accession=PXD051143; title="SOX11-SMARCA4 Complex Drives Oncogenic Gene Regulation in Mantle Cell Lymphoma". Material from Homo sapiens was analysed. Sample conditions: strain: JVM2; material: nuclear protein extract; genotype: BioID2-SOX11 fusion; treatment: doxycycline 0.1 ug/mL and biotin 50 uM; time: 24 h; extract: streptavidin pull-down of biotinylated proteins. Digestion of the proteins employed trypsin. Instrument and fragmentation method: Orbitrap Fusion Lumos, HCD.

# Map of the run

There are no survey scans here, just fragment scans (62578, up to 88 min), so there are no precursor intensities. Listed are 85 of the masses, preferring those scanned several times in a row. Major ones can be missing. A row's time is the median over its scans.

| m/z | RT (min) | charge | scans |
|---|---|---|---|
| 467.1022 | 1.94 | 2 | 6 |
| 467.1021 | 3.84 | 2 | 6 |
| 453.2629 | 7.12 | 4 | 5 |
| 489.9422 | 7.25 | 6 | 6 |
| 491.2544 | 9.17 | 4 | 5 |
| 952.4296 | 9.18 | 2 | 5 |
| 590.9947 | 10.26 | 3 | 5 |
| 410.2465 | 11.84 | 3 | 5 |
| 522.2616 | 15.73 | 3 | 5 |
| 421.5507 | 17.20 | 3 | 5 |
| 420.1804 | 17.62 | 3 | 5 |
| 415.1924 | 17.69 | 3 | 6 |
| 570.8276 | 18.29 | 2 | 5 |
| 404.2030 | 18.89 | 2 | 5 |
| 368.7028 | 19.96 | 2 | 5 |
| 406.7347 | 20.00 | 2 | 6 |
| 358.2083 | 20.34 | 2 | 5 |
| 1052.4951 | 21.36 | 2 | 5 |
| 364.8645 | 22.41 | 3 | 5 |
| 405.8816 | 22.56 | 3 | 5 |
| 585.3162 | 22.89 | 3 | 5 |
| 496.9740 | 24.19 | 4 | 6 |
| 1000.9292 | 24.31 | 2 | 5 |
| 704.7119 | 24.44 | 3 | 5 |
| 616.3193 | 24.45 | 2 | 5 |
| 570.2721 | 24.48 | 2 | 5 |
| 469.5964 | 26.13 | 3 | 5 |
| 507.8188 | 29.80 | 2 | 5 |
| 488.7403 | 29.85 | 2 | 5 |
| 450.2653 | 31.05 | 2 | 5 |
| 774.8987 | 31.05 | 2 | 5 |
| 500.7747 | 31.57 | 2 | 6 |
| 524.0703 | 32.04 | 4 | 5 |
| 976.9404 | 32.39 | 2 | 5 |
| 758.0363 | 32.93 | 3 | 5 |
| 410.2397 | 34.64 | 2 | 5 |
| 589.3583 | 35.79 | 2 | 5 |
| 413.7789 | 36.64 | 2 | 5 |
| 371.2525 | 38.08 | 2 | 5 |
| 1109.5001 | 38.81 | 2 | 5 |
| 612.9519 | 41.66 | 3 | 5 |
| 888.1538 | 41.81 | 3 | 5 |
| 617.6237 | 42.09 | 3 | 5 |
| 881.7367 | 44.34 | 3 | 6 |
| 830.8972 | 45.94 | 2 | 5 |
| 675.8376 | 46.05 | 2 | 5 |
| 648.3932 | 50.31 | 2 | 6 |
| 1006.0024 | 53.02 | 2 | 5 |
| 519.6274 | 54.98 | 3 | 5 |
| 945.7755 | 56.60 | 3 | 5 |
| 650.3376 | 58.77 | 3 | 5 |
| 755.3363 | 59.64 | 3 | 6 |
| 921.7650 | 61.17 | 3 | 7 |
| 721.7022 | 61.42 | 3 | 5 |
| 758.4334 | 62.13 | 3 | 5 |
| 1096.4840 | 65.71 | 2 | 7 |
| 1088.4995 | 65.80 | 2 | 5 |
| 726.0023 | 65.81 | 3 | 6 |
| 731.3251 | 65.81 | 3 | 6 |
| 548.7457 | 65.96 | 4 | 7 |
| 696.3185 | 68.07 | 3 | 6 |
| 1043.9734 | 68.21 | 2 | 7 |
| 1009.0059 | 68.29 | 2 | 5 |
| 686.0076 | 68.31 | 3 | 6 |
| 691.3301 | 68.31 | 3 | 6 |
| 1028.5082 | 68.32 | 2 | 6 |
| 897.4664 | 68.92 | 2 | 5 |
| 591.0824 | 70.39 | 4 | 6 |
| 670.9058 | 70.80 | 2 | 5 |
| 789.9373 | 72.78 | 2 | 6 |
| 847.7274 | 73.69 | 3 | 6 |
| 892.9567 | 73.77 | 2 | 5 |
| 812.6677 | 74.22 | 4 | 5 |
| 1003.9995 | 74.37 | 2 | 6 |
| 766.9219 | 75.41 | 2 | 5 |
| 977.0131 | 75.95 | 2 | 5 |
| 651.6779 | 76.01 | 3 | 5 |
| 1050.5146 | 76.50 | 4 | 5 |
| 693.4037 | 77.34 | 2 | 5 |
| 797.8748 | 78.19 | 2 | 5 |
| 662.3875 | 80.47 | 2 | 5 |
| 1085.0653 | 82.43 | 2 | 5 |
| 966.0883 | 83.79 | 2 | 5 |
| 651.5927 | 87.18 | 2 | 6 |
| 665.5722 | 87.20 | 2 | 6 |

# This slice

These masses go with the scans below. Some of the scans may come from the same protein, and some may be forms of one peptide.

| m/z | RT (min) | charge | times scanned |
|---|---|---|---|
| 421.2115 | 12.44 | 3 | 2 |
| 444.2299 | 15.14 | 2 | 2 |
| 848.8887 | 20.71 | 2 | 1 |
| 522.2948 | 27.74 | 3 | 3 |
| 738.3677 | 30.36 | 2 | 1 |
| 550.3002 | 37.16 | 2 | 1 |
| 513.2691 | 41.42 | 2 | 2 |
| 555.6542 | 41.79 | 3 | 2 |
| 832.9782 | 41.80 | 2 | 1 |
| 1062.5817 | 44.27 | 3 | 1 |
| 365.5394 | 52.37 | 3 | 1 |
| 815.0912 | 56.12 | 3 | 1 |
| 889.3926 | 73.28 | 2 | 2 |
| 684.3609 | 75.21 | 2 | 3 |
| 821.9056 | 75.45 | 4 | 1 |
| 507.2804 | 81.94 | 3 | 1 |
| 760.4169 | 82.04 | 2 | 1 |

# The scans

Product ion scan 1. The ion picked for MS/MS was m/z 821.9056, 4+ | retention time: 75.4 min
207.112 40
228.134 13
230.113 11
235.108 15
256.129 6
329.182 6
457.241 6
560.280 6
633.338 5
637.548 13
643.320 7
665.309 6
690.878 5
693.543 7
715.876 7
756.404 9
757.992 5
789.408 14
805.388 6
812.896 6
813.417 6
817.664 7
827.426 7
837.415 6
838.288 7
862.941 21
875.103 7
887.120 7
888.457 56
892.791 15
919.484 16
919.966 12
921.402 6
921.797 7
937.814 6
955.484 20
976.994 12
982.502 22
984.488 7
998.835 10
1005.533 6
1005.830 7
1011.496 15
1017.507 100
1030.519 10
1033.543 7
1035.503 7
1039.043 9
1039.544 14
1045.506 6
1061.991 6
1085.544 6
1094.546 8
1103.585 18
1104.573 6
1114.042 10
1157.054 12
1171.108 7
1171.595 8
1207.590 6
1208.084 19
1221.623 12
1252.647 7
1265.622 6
Suggested sequence: AYGETSPHTFQLDLFFNNVSKPSAPVFDR, probability 99%
Protein: Protein virilizer homolog (VIRMA, Q69YN4)
Fragment ions: 207.112 is a2; 235.108 is b2; 256.129 is int. PSA; 633.338 is y5; 715.876 is y13(2+); 789.408 is y14(2+); 862.941 is y15(2+); 888.457 is y8; 892.791 is y23(3+); 919.484 is y16(2+); 921.797 is y24(3+); 955.484 is y25(3+); 976.994 is y17(2+); 1017.507 is y27(3+); 1033.543 is y18(2+); 1103.585 is y10; 1171.108 is y20(2+); 1221.623 is y21(2+)

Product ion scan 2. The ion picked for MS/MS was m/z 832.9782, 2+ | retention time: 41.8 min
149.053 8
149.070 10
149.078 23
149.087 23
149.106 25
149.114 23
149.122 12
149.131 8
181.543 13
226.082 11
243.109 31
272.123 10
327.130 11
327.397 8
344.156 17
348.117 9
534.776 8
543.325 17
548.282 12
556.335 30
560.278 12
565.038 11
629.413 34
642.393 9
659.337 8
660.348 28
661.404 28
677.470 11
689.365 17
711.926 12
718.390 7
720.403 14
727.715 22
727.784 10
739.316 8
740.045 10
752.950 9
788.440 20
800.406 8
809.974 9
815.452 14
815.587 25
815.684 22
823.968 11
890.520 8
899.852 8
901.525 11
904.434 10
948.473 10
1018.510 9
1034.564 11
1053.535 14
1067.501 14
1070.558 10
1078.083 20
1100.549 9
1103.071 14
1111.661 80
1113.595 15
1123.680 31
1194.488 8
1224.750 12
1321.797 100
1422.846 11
Suggested sequence: NQTPLPLIKPYAGPR, probability 99%
Protein: Transcription initiation factor TFIID subunit 9B (TAF9B, Q9HBM6)
Fragment ions: 226.082 is b2-NH3; 243.109 is b2; 327.130 is b3-NH3; 344.156 is b3; 543.325 is b10-NH3(2+); 556.335 is y10(2+); 660.348 is y6; 661.404 is y12(2+); 711.926 is y13(2+); 788.440 is y7; 823.968 is prec-H2O(2+); 901.525 is y8; 1111.661 is y10; 1224.750 is y11; 1321.797 is y12; 1422.846 is y13

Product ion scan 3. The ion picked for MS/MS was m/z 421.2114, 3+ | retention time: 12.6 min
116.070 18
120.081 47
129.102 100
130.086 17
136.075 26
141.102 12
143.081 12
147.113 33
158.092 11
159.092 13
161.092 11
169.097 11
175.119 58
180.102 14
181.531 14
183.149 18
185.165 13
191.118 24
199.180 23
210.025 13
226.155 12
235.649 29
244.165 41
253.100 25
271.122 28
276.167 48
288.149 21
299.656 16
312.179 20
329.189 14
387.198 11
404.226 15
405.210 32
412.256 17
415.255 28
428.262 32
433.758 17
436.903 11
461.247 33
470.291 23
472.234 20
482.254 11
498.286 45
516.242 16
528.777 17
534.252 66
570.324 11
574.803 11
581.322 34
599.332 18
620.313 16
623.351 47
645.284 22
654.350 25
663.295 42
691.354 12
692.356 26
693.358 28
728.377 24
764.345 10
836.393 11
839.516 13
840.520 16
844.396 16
Suggested sequence: MRPLTEEETR, probability 99%
Protein: 60S ribosome subunit biogenesis protein NIP7 homolog (NIP7, Q9Y221)
Fragment ions: 158.092 is y1-NH3; 175.119 is y1; 271.122 is b2-NH3; 276.167 is y2; 288.149 is b2; 387.198 is y3-H2O; 405.210 is y3; 470.291 is a4; 498.286 is b4; 516.242 is y4-H2O; 534.252 is y4; 581.322 is b5-H2O; 599.332 is b5; 645.284 is y5-H2O; 663.295 is y5; 728.377 is b6; 764.345 is y6

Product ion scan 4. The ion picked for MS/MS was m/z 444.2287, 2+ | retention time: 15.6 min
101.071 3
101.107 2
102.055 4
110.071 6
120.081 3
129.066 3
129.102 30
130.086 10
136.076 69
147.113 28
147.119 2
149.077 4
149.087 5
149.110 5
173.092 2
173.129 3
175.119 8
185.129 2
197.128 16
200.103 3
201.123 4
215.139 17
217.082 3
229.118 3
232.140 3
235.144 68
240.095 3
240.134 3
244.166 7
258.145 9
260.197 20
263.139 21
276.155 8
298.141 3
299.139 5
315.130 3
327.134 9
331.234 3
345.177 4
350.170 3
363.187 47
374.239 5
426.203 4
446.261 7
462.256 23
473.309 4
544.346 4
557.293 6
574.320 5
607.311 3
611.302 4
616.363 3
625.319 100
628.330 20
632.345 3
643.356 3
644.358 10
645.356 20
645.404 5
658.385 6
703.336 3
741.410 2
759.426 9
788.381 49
Suggested sequence: VYYVSEK, probability 99%
Protein: 60S ribosome subunit biogenesis protein NIP7 homolog (NIP7, Q9Y221)
Fragment ions: 101.107 is immonium K; 102.055 is immonium E; 129.102 is y1-H2O; 130.086 is y1-NH3; 136.076 is immonium Y; 147.113 is y1; 217.082 is int. SE; 235.144 is a2; 258.145 is y2-H2O; 263.139 is b2; 276.155 is y2; 299.139 is int. YY-CO; 327.134 is int. YY; 345.177 is y3-H2O; 350.170 is int. YVS; 363.187 is y3; 426.203 is b3; 462.256 is y4; 607.311 is y5-H2O; 625.319 is y5; 788.381 is y6

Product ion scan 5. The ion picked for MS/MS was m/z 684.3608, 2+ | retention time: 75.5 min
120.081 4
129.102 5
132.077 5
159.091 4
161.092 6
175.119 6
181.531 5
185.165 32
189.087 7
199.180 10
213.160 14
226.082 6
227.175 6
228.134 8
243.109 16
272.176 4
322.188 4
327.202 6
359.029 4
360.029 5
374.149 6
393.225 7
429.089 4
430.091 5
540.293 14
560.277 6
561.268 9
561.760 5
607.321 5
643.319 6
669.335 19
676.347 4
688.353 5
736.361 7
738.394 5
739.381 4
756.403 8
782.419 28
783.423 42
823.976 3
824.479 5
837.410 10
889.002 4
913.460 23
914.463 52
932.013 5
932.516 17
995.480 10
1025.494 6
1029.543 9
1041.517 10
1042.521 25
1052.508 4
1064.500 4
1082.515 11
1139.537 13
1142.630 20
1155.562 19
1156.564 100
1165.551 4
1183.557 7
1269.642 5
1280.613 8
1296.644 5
Suggested sequence: VINQMLEFAFR, probability 99%
Protein: Transcription initiation factor TFIID subunit 9B (TAF9B, Q9HBM6) (or a close relative)
Fragment ions: 120.081 is immonium F; 175.119 is y1; 185.165 is a2; 213.160 is b2; 322.188 is y2; 327.202 is b3; 374.149 is int. NQM; 393.225 is y3; 540.293 is y4; 669.335 is y5; 782.419 is y6; 913.460 is y7; 1041.517 is y8; 1155.562 is y9

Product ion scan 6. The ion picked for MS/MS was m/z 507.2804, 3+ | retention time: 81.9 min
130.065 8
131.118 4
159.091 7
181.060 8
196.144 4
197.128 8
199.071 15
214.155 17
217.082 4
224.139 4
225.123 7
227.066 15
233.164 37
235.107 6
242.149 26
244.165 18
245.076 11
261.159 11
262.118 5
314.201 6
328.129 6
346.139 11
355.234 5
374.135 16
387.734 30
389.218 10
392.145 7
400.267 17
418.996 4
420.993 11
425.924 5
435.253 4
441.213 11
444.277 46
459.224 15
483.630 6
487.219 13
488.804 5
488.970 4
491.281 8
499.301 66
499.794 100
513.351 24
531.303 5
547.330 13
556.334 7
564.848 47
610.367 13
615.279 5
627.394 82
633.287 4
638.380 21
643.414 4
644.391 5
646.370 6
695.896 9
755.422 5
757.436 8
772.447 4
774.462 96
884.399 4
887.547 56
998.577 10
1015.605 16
Suggested sequence: EDFLQLFNLRPK, probability 99%
Protein: Zinc finger protein 217 (ZNF217, O75362)
Fragment ions: 214.155 is int. LQ-CO; 217.082 is a2; 227.066 is b2-H2O; 233.164 is int. FL-CO; 242.149 is int. LQ; 244.165 is y2; 245.076 is b2; 261.159 is int. FL; 262.118 is int. FN; 314.201 is y5(2+); 355.234 is int. LQL; 374.135 is b3-H2O; 387.734 is y6(2+); 389.218 is int. FLQ; 392.145 is b3; 400.267 is y3; 425.924 is y10(3+); 444.277 is y7(2+); 487.219 is b4-H2O; 499.794 is y8-NH3(2+); 513.351 is y4; 531.303 is int. FNLR; 556.334 is y9-NH3(2+); 564.848 is y9(2+); 610.367 is y5-NH3; 615.279 is b5-H2O; 627.394 is y5; 633.287 is b5; 638.380 is y10(2+); 695.896 is y11(2+); 757.436 is y6-NH3; 774.462 is y6; 887.547 is y7; 998.577 is y8-NH3; 1015.605 is y8

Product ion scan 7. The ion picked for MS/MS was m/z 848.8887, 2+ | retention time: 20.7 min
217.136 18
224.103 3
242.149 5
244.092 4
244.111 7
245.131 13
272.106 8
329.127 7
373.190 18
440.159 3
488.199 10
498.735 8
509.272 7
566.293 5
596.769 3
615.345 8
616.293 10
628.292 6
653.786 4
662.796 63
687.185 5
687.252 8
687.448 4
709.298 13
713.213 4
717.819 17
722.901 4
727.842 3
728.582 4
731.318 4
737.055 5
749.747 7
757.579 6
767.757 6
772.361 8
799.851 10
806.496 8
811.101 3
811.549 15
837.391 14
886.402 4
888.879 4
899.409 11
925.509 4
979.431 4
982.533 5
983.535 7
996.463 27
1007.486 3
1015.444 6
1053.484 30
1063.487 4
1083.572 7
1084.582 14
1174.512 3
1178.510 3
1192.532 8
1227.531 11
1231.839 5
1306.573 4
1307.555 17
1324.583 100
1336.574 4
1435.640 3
Suggested sequence: MLQPC[Propionamide]GPPADKPEEN, probability 90%
Protein: Splicing factor 3B subunit 5 (SF3B5, Q9BWJ5)
Fragment ions: 217.136 is a2; 242.149 is int. LQ; 244.092 is y2-H2O; 244.111 is int. PC[Propionamide]-CO; 245.131 is b2; 272.106 is int. PC[Propionamide]; 329.127 is int. PC[Propionamide]G; 373.190 is b3; 488.199 is y4; 498.735 is y9(2+); 509.272 is int. PPADK; 616.293 is y5; 653.786 is y12-H2O(2+); 662.796 is y12(2+); 717.819 is y13-H2O(2+); 731.318 is y6; 899.409 is y8; 979.431 is y9-NH3; 996.463 is y9; 1053.484 is y10; 1227.531 is y11; 1306.573 is y12-H2O; 1307.555 is y12-NH3; 1324.583 is y12

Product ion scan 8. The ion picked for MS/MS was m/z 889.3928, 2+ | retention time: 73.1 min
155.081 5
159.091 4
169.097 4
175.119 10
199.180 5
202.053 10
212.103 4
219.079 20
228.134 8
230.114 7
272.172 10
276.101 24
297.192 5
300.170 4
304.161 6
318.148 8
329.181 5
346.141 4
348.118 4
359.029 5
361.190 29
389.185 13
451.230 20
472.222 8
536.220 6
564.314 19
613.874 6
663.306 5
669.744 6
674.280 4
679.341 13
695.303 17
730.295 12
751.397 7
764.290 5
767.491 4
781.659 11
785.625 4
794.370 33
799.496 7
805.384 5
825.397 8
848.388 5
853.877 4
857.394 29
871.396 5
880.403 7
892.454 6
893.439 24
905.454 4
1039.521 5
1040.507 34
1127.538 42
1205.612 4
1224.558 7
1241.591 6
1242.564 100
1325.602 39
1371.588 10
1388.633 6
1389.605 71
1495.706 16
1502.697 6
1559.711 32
Suggested sequence: unidentified

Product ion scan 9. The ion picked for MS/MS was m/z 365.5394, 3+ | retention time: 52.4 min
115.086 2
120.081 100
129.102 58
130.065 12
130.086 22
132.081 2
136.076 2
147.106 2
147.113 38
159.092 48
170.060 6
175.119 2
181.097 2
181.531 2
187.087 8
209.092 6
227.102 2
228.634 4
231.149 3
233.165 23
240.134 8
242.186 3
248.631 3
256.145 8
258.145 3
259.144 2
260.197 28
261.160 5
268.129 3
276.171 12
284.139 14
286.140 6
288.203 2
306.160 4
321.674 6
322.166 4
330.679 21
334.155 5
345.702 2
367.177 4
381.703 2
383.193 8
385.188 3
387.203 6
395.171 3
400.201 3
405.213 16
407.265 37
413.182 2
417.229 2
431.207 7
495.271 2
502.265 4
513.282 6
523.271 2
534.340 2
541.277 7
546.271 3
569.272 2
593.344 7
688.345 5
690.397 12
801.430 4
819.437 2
Suggested sequence: FKEPWFLK, probability 99%
Protein: Zinc finger protein 516 (ZNF516, Q92618) (or a close relative)
Fragment ions: 120.081 is immonium F; 129.102 is y1-H2O; 130.086 is y1-NH3; 147.113 is y1; 159.092 is immonium W; 209.092 is int. EP-H2O; 227.102 is int. EP; 233.165 is int. FL-CO; 240.134 is int. KE-H2O; 242.186 is y2-H2O; 256.145 is int. PW-CO; 258.145 is int. KE; 259.144 is b2-NH3; 260.197 is y2; 261.160 is int. FL; 276.171 is b2; 284.139 is int. PW; 306.160 is int. WF-CO; 334.155 is int. WF; 345.702 is y5(2+); 387.203 is b3-H2O; 395.171 is int. EPW-H2O; 405.213 is b3; 407.265 is y3; 413.182 is int. EPW; 431.207 is int. PWF; 502.265 is b4; 541.277 is int. KEPW; 593.344 is y4; 688.345 is b5; 690.397 is y5; 801.430 is y6-H2O; 819.437 is y6

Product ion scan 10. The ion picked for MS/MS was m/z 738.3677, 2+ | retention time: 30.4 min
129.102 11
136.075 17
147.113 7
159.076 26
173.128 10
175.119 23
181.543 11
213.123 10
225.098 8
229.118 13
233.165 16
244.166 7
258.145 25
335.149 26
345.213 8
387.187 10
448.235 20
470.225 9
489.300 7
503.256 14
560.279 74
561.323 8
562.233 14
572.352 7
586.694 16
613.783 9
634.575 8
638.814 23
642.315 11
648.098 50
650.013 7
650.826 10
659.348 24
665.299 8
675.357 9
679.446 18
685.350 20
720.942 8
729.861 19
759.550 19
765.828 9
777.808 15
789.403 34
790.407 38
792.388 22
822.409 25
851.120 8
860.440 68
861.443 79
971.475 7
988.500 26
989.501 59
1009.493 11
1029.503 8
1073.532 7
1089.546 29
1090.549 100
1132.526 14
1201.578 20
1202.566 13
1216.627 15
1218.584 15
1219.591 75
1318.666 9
Suggested sequence: SAVETQANNLIC[Carbamidomethyl]R, probability 99%
Protein: Zinc finger protein 217 (ZNF217, O75362)
Fragment ions: 159.076 is b2; 175.119 is y1; 258.145 is b3; 335.149 is y2; 387.187 is b4; 448.235 is y3; 470.225 is b5-H2O; 561.323 is y4; 675.357 is y5; 729.861 is prec-NH3(2+); 789.403 is y6; 860.440 is y7; 971.475 is y8-NH3; 988.500 is y8; 1089.546 is y9; 1218.584 is y10

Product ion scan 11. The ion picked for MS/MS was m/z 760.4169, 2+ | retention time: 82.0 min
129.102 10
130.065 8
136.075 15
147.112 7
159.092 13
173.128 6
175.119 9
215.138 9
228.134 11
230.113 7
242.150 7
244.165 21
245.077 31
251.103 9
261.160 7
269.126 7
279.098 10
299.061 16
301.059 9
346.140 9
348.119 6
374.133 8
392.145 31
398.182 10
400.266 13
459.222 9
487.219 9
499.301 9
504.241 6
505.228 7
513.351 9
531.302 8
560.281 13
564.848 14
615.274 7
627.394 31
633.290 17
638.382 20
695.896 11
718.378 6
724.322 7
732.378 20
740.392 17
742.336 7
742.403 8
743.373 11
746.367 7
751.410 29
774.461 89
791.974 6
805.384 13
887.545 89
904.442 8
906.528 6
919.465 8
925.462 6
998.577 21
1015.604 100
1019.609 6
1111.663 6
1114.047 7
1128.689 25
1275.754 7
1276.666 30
The same neutral mass as scan 6, in a different charge state and at about the same time. Shared peaks include that scan's y4, y5, y6, y7, y8, y9(2+), y10(2+) and y11(2+).
Suggested sequence: EDFLQLFNLRPK, probability 99%
Protein: Zinc finger protein 217 (ZNF217, O75362)
Fragment ions: 129.102 is y1-H2O; 147.112 is y1; 228.134 is int. NL; 242.150 is int. LQ; 244.165 is y2; 245.077 is b2; 261.160 is int. FL; 374.133 is b3-H2O; 392.145 is b3; 400.266 is y3; 487.219 is b4-H2O; 504.241 is int. DFLQ; 505.228 is b4; 513.351 is y4; 531.302 is int. FNLR; 564.848 is y9(2+); 615.274 is b5-H2O; 627.394 is y5; 633.290 is b5; 638.382 is y10(2+); 695.896 is y11(2+); 718.378 is a6; 746.367 is b6; 751.410 is prec-H2O(2+); 774.461 is y6; 887.545 is y7; 998.577 is y8-NH3; 1015.604 is y8; 1111.663 is y9-NH3; 1128.689 is y9; 1275.754 is y10; 1276.666 is b10

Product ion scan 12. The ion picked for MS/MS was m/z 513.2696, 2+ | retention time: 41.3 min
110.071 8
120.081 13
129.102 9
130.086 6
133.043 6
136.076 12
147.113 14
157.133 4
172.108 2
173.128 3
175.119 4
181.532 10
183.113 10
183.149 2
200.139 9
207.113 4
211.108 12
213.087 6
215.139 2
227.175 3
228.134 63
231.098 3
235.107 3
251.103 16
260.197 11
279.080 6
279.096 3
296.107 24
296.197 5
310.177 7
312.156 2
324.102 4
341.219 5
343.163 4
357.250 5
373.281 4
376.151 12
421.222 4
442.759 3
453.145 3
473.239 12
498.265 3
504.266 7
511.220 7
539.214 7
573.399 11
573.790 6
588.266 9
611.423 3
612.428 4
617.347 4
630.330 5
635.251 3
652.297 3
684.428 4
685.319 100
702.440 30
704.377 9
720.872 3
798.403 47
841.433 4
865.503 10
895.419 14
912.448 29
Suggested sequence: LNLPDYYK, probability 99%
Protein: Bromodomain-containing protein 4 (BRD4, O60885)
Fragment ions: 129.102 is y1-H2O; 130.086 is y1-NH3; 136.076 is immonium Y; 147.113 is y1; 200.139 is a2; 211.108 is b2-NH3; 213.087 is int. PD; 228.134 is b2; 251.103 is int. DY-CO; 279.096 is int. DY; 310.177 is y2; 341.219 is b3; 343.163 is y5(2+); 376.151 is int. PDY; 473.239 is y3; 504.266 is prec-H2O(2+); 539.214 is int. PDYY; 588.266 is y4; 685.319 is y5; 798.403 is y6; 895.419 is y7-NH3; 912.448 is y7

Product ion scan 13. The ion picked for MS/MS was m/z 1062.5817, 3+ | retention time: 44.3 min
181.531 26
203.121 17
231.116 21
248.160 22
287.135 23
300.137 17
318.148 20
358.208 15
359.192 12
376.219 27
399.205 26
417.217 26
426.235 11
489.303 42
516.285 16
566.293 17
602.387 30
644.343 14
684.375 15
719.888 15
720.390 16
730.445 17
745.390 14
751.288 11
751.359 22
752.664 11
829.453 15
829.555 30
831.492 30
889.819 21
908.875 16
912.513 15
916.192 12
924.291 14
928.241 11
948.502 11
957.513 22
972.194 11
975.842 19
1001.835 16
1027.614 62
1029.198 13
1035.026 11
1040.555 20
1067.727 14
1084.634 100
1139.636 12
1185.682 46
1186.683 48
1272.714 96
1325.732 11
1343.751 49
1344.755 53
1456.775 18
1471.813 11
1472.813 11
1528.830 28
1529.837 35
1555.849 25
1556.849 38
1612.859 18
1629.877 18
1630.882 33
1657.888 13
Suggested sequence: no confident match
Seems to contain ions of: VMSVVQTKPVQTSAVTGQASTGPVTQIIQTK, 3+, precursor 1062.25. Ions: 231.116 is b2; 248.160 is y2; 318.148 is b3; 376.219 is y3; 417.217 is b4; 489.303 is y4; 516.285 is b5; 602.387 is y5; 644.343 is b6; 730.445 is y6; 745.390 is b7; 831.492 is y7; 1027.614 is y9; 1084.634 is y10; 1185.682 is y11; 1272.714 is y12; 1343.751 is y13; 1456.775 is b14; 1471.813 is y14; 1528.830 is y15; 1555.849 is b15; 1629.877 is y16

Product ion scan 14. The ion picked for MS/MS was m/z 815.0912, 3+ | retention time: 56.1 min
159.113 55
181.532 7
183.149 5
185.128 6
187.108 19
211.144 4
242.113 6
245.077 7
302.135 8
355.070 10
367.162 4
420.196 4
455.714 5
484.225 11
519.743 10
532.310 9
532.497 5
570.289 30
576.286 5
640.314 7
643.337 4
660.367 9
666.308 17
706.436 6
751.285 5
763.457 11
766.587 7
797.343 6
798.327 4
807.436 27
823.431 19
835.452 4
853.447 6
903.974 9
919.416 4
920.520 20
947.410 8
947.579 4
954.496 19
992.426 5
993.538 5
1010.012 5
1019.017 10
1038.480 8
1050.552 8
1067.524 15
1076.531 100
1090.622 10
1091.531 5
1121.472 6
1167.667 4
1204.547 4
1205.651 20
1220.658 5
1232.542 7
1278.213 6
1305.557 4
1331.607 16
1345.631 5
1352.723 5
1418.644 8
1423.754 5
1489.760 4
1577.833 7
Suggested sequence: M[Oxidation]HAVGGAAGAAGALAGLGGLPGVPGPDGK selected as M+1, probability 85%
Protein: Hypermethylated in cancer 1 protein (HIC1, Q14526)
Fragment ions: 187.108 is y2-NH3; 302.135 is y3-NH3; 367.162 is int. PGPD; 420.196 is b10(2+); 455.714 is b11(2+); 484.225 is b12(2+); 519.743 is b13(2+); 570.289 is y6; 576.286 is b14(2+); 640.314 is b16(2+); 823.431 is y9; 993.538 is y11; 1038.480 is b13; 1050.552 is y12; 1220.658 is y14

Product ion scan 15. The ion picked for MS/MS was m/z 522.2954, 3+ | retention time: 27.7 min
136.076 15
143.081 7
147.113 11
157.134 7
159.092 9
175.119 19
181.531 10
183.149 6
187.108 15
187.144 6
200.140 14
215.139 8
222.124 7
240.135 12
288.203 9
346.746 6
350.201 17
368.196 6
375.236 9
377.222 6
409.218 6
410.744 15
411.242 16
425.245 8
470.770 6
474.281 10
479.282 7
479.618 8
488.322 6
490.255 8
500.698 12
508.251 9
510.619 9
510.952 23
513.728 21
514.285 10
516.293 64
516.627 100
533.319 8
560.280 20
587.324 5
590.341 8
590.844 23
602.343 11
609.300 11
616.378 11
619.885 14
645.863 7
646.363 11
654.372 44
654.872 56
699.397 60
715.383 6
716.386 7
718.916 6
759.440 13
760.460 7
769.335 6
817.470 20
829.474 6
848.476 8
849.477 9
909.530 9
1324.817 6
Suggested sequence: Q[Deamidated]KQNRPIPQWIR, probability 55%; or QKQN[Deamidated]RPIPQWIR, probability 25%; or QKQ[Deamidated]NRPIPQWIR, probability 20%
Same sequence; the site is what is uncertain.
Protein: Putative ribosomal protein eL39-like 5 (RPL39P5, Q59GN2) (or a close relative)
Fragment ions for the first candidate: 159.092 is immonium W; 175.119 is y1; 240.135 is b2-H2O; 288.203 is y2; 350.201 is y5(2+); 368.196 is b3-H2O; 474.281 is y3; 479.282 is y11(3+); 479.618 is y11(3+) 13C; 516.293 is prec-H2O(3+); 516.627 is prec-NH3(3+); 533.319 is y8(2+); 590.341 is y9(2+); 602.343 is y4; 645.863 is y10-NH3(2+); 646.363 is y10-NH3(2+) 13C; 654.372 is y10(2+); 654.872 is y10(2+) 13C; 699.397 is y5; 848.476 is b7-H2O; 909.530 is y7

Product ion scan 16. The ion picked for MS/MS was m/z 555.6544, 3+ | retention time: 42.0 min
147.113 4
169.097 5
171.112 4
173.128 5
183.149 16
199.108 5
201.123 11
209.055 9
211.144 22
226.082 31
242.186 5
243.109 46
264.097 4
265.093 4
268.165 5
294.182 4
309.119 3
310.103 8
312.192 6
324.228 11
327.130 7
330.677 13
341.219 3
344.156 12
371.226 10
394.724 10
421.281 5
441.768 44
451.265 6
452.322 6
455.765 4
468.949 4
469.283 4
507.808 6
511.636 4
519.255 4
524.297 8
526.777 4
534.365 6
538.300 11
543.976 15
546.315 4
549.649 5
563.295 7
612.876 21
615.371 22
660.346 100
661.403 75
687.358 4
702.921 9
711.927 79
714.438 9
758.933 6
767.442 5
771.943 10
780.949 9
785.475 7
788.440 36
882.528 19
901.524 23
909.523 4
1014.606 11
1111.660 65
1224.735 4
Same neutral mass as scan 2, in a different charge state and at about the same time. The peaks in common include that scan's b3, y6, y7, y8, y10, y11, y12(2+) and y13(2+).
Suggested sequence: NQTPLPLIKPYAGPR, probability 99%
Protein: Transcription initiation factor TFIID subunit 9B (TAF9B, Q9HBM6)
Fragment ions: 171.112 is int. TP-CO; 183.149 is int. PL-CO; 199.108 is int. TP; 211.144 is int. PL; 226.082 is b2-NH3; 242.186 is int. IK; 243.109 is b2; 294.182 is int. TPL-H2O; 312.192 is int. TPL; 324.228 is int. LPL; 327.130 is b3-NH3; 330.677 is y6(2+); 344.156 is b3; 394.724 is y7(2+); 421.281 is int. PLPL; 451.265 is y8(2+); 452.322 is int. PLIK; 507.808 is y9(2+); 534.365 is int. PLPLI; 549.649 is prec-H2O(3+); 563.295 is y5; 612.876 is y11(2+); 660.346 is y6; 661.403 is y12(2+); 702.921 is y13-H2O(2+); 711.927 is y13(2+); 767.442 is y14-NH3(2+); 788.440 is y7; 901.524 is y8; 1014.606 is y9; 1111.660 is y10; 1224.735 is y11

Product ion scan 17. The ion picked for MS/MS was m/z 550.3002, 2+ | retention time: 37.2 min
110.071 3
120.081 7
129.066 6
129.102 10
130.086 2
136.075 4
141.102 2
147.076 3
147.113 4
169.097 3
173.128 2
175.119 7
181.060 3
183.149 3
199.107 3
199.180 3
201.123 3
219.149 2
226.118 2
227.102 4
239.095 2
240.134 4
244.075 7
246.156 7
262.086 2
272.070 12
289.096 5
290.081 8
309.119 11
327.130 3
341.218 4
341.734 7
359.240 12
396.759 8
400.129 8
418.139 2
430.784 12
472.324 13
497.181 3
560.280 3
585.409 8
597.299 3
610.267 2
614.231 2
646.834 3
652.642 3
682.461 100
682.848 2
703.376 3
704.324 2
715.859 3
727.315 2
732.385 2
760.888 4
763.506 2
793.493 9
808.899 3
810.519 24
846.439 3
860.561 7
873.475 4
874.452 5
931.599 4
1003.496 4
Suggested sequence: EC[Carbamidomethyl]QPLLLAR, probability 99%
Protein: Zinc finger protein 516 (ZNF516, Q92618)
Fragment ions: 175.119 is y1; 226.118 is int. QP; 246.156 is y2; 262.086 is a2; 272.070 is b2-H2O; 289.096 is int. C[Carbamidomethyl]Q; 290.081 is b2; 341.734 is y6(2+); 359.240 is y3; 400.129 is b3-H2O; 418.139 is b3; 472.324 is y4; 497.181 is b4-H2O; 585.409 is y5; 610.267 is b5-H2O; 682.461 is y6; 793.493 is y7-NH3; 810.519 is y7

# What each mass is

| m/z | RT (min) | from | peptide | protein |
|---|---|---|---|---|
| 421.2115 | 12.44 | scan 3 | MRPLTEEETR | NIP7 |
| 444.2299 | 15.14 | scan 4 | VYYVSEK | NIP7 |
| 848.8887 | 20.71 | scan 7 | MLQPC[Propionamide]GPPADKPEEN | SF3B5 |
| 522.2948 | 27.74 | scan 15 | Q[Deamidated]KQNRPIPQWIR (site uncertain) | RPL39P5 (or a close relative) |
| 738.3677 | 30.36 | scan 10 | SAVETQANNLIC[Carbamidomethyl]R | ZNF217 |
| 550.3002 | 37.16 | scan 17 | EC[Carbamidomethyl]QPLLLAR | ZNF516 |
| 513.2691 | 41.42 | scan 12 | LNLPDYYK | BRD4 |
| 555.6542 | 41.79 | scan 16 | NQTPLPLIKPYAGPR | TAF9B |
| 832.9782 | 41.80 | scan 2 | NQTPLPLIKPYAGPR | TAF9B |
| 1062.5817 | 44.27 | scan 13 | unknown | - |
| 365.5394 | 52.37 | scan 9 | FKEPWFLK | ZNF516 (or a close relative) |
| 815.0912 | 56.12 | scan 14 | M[Oxidation]HAVGGAAGAAGALAGLGGLPGVPGPDGK selected as M+1 | HIC1 |
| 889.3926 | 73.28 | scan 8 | unknown | - |
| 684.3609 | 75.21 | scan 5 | VINQMLEFAFR | TAF9B (or a close relative) |
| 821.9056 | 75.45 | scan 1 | AYGETSPHTFQLDLFFNNVSKPSAPVFDR | VIRMA |
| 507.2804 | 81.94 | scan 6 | EDFLQLFNLRPK | ZNF217 |
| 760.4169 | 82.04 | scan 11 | EDFLQLFNLRPK | ZNF217 |

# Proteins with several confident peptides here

- Scans 2, 5 and 16: 2 peptides of Transcription initiation factor TFIID subunit 9B (TAF9B, Q9HBM6). These scans cover residues 35-45 and 100-114 of its 251 residues. 1 of the peptides could also come from a close relative.
- Scans 3 and 4: 2 peptides of 60S ribosome subunit biogenesis protein NIP7 homolog (NIP7, Q9Y221). These scans cover residues 1-10 and 44-50 of its 180 residues.
- Scans 6, 10 and 11: 2 peptides of Zinc finger protein 217 (ZNF217, O75362). These scans cover residues 263-274 and 630-642 of its 1048 residues.
- Scans 9 and 17: 2 peptides of Zinc finger protein 516 (ZNF516, Q92618). These scans cover residues 285-292 and 826-834 of its 1163 residues. 1 of the peptides could also come from a close relative.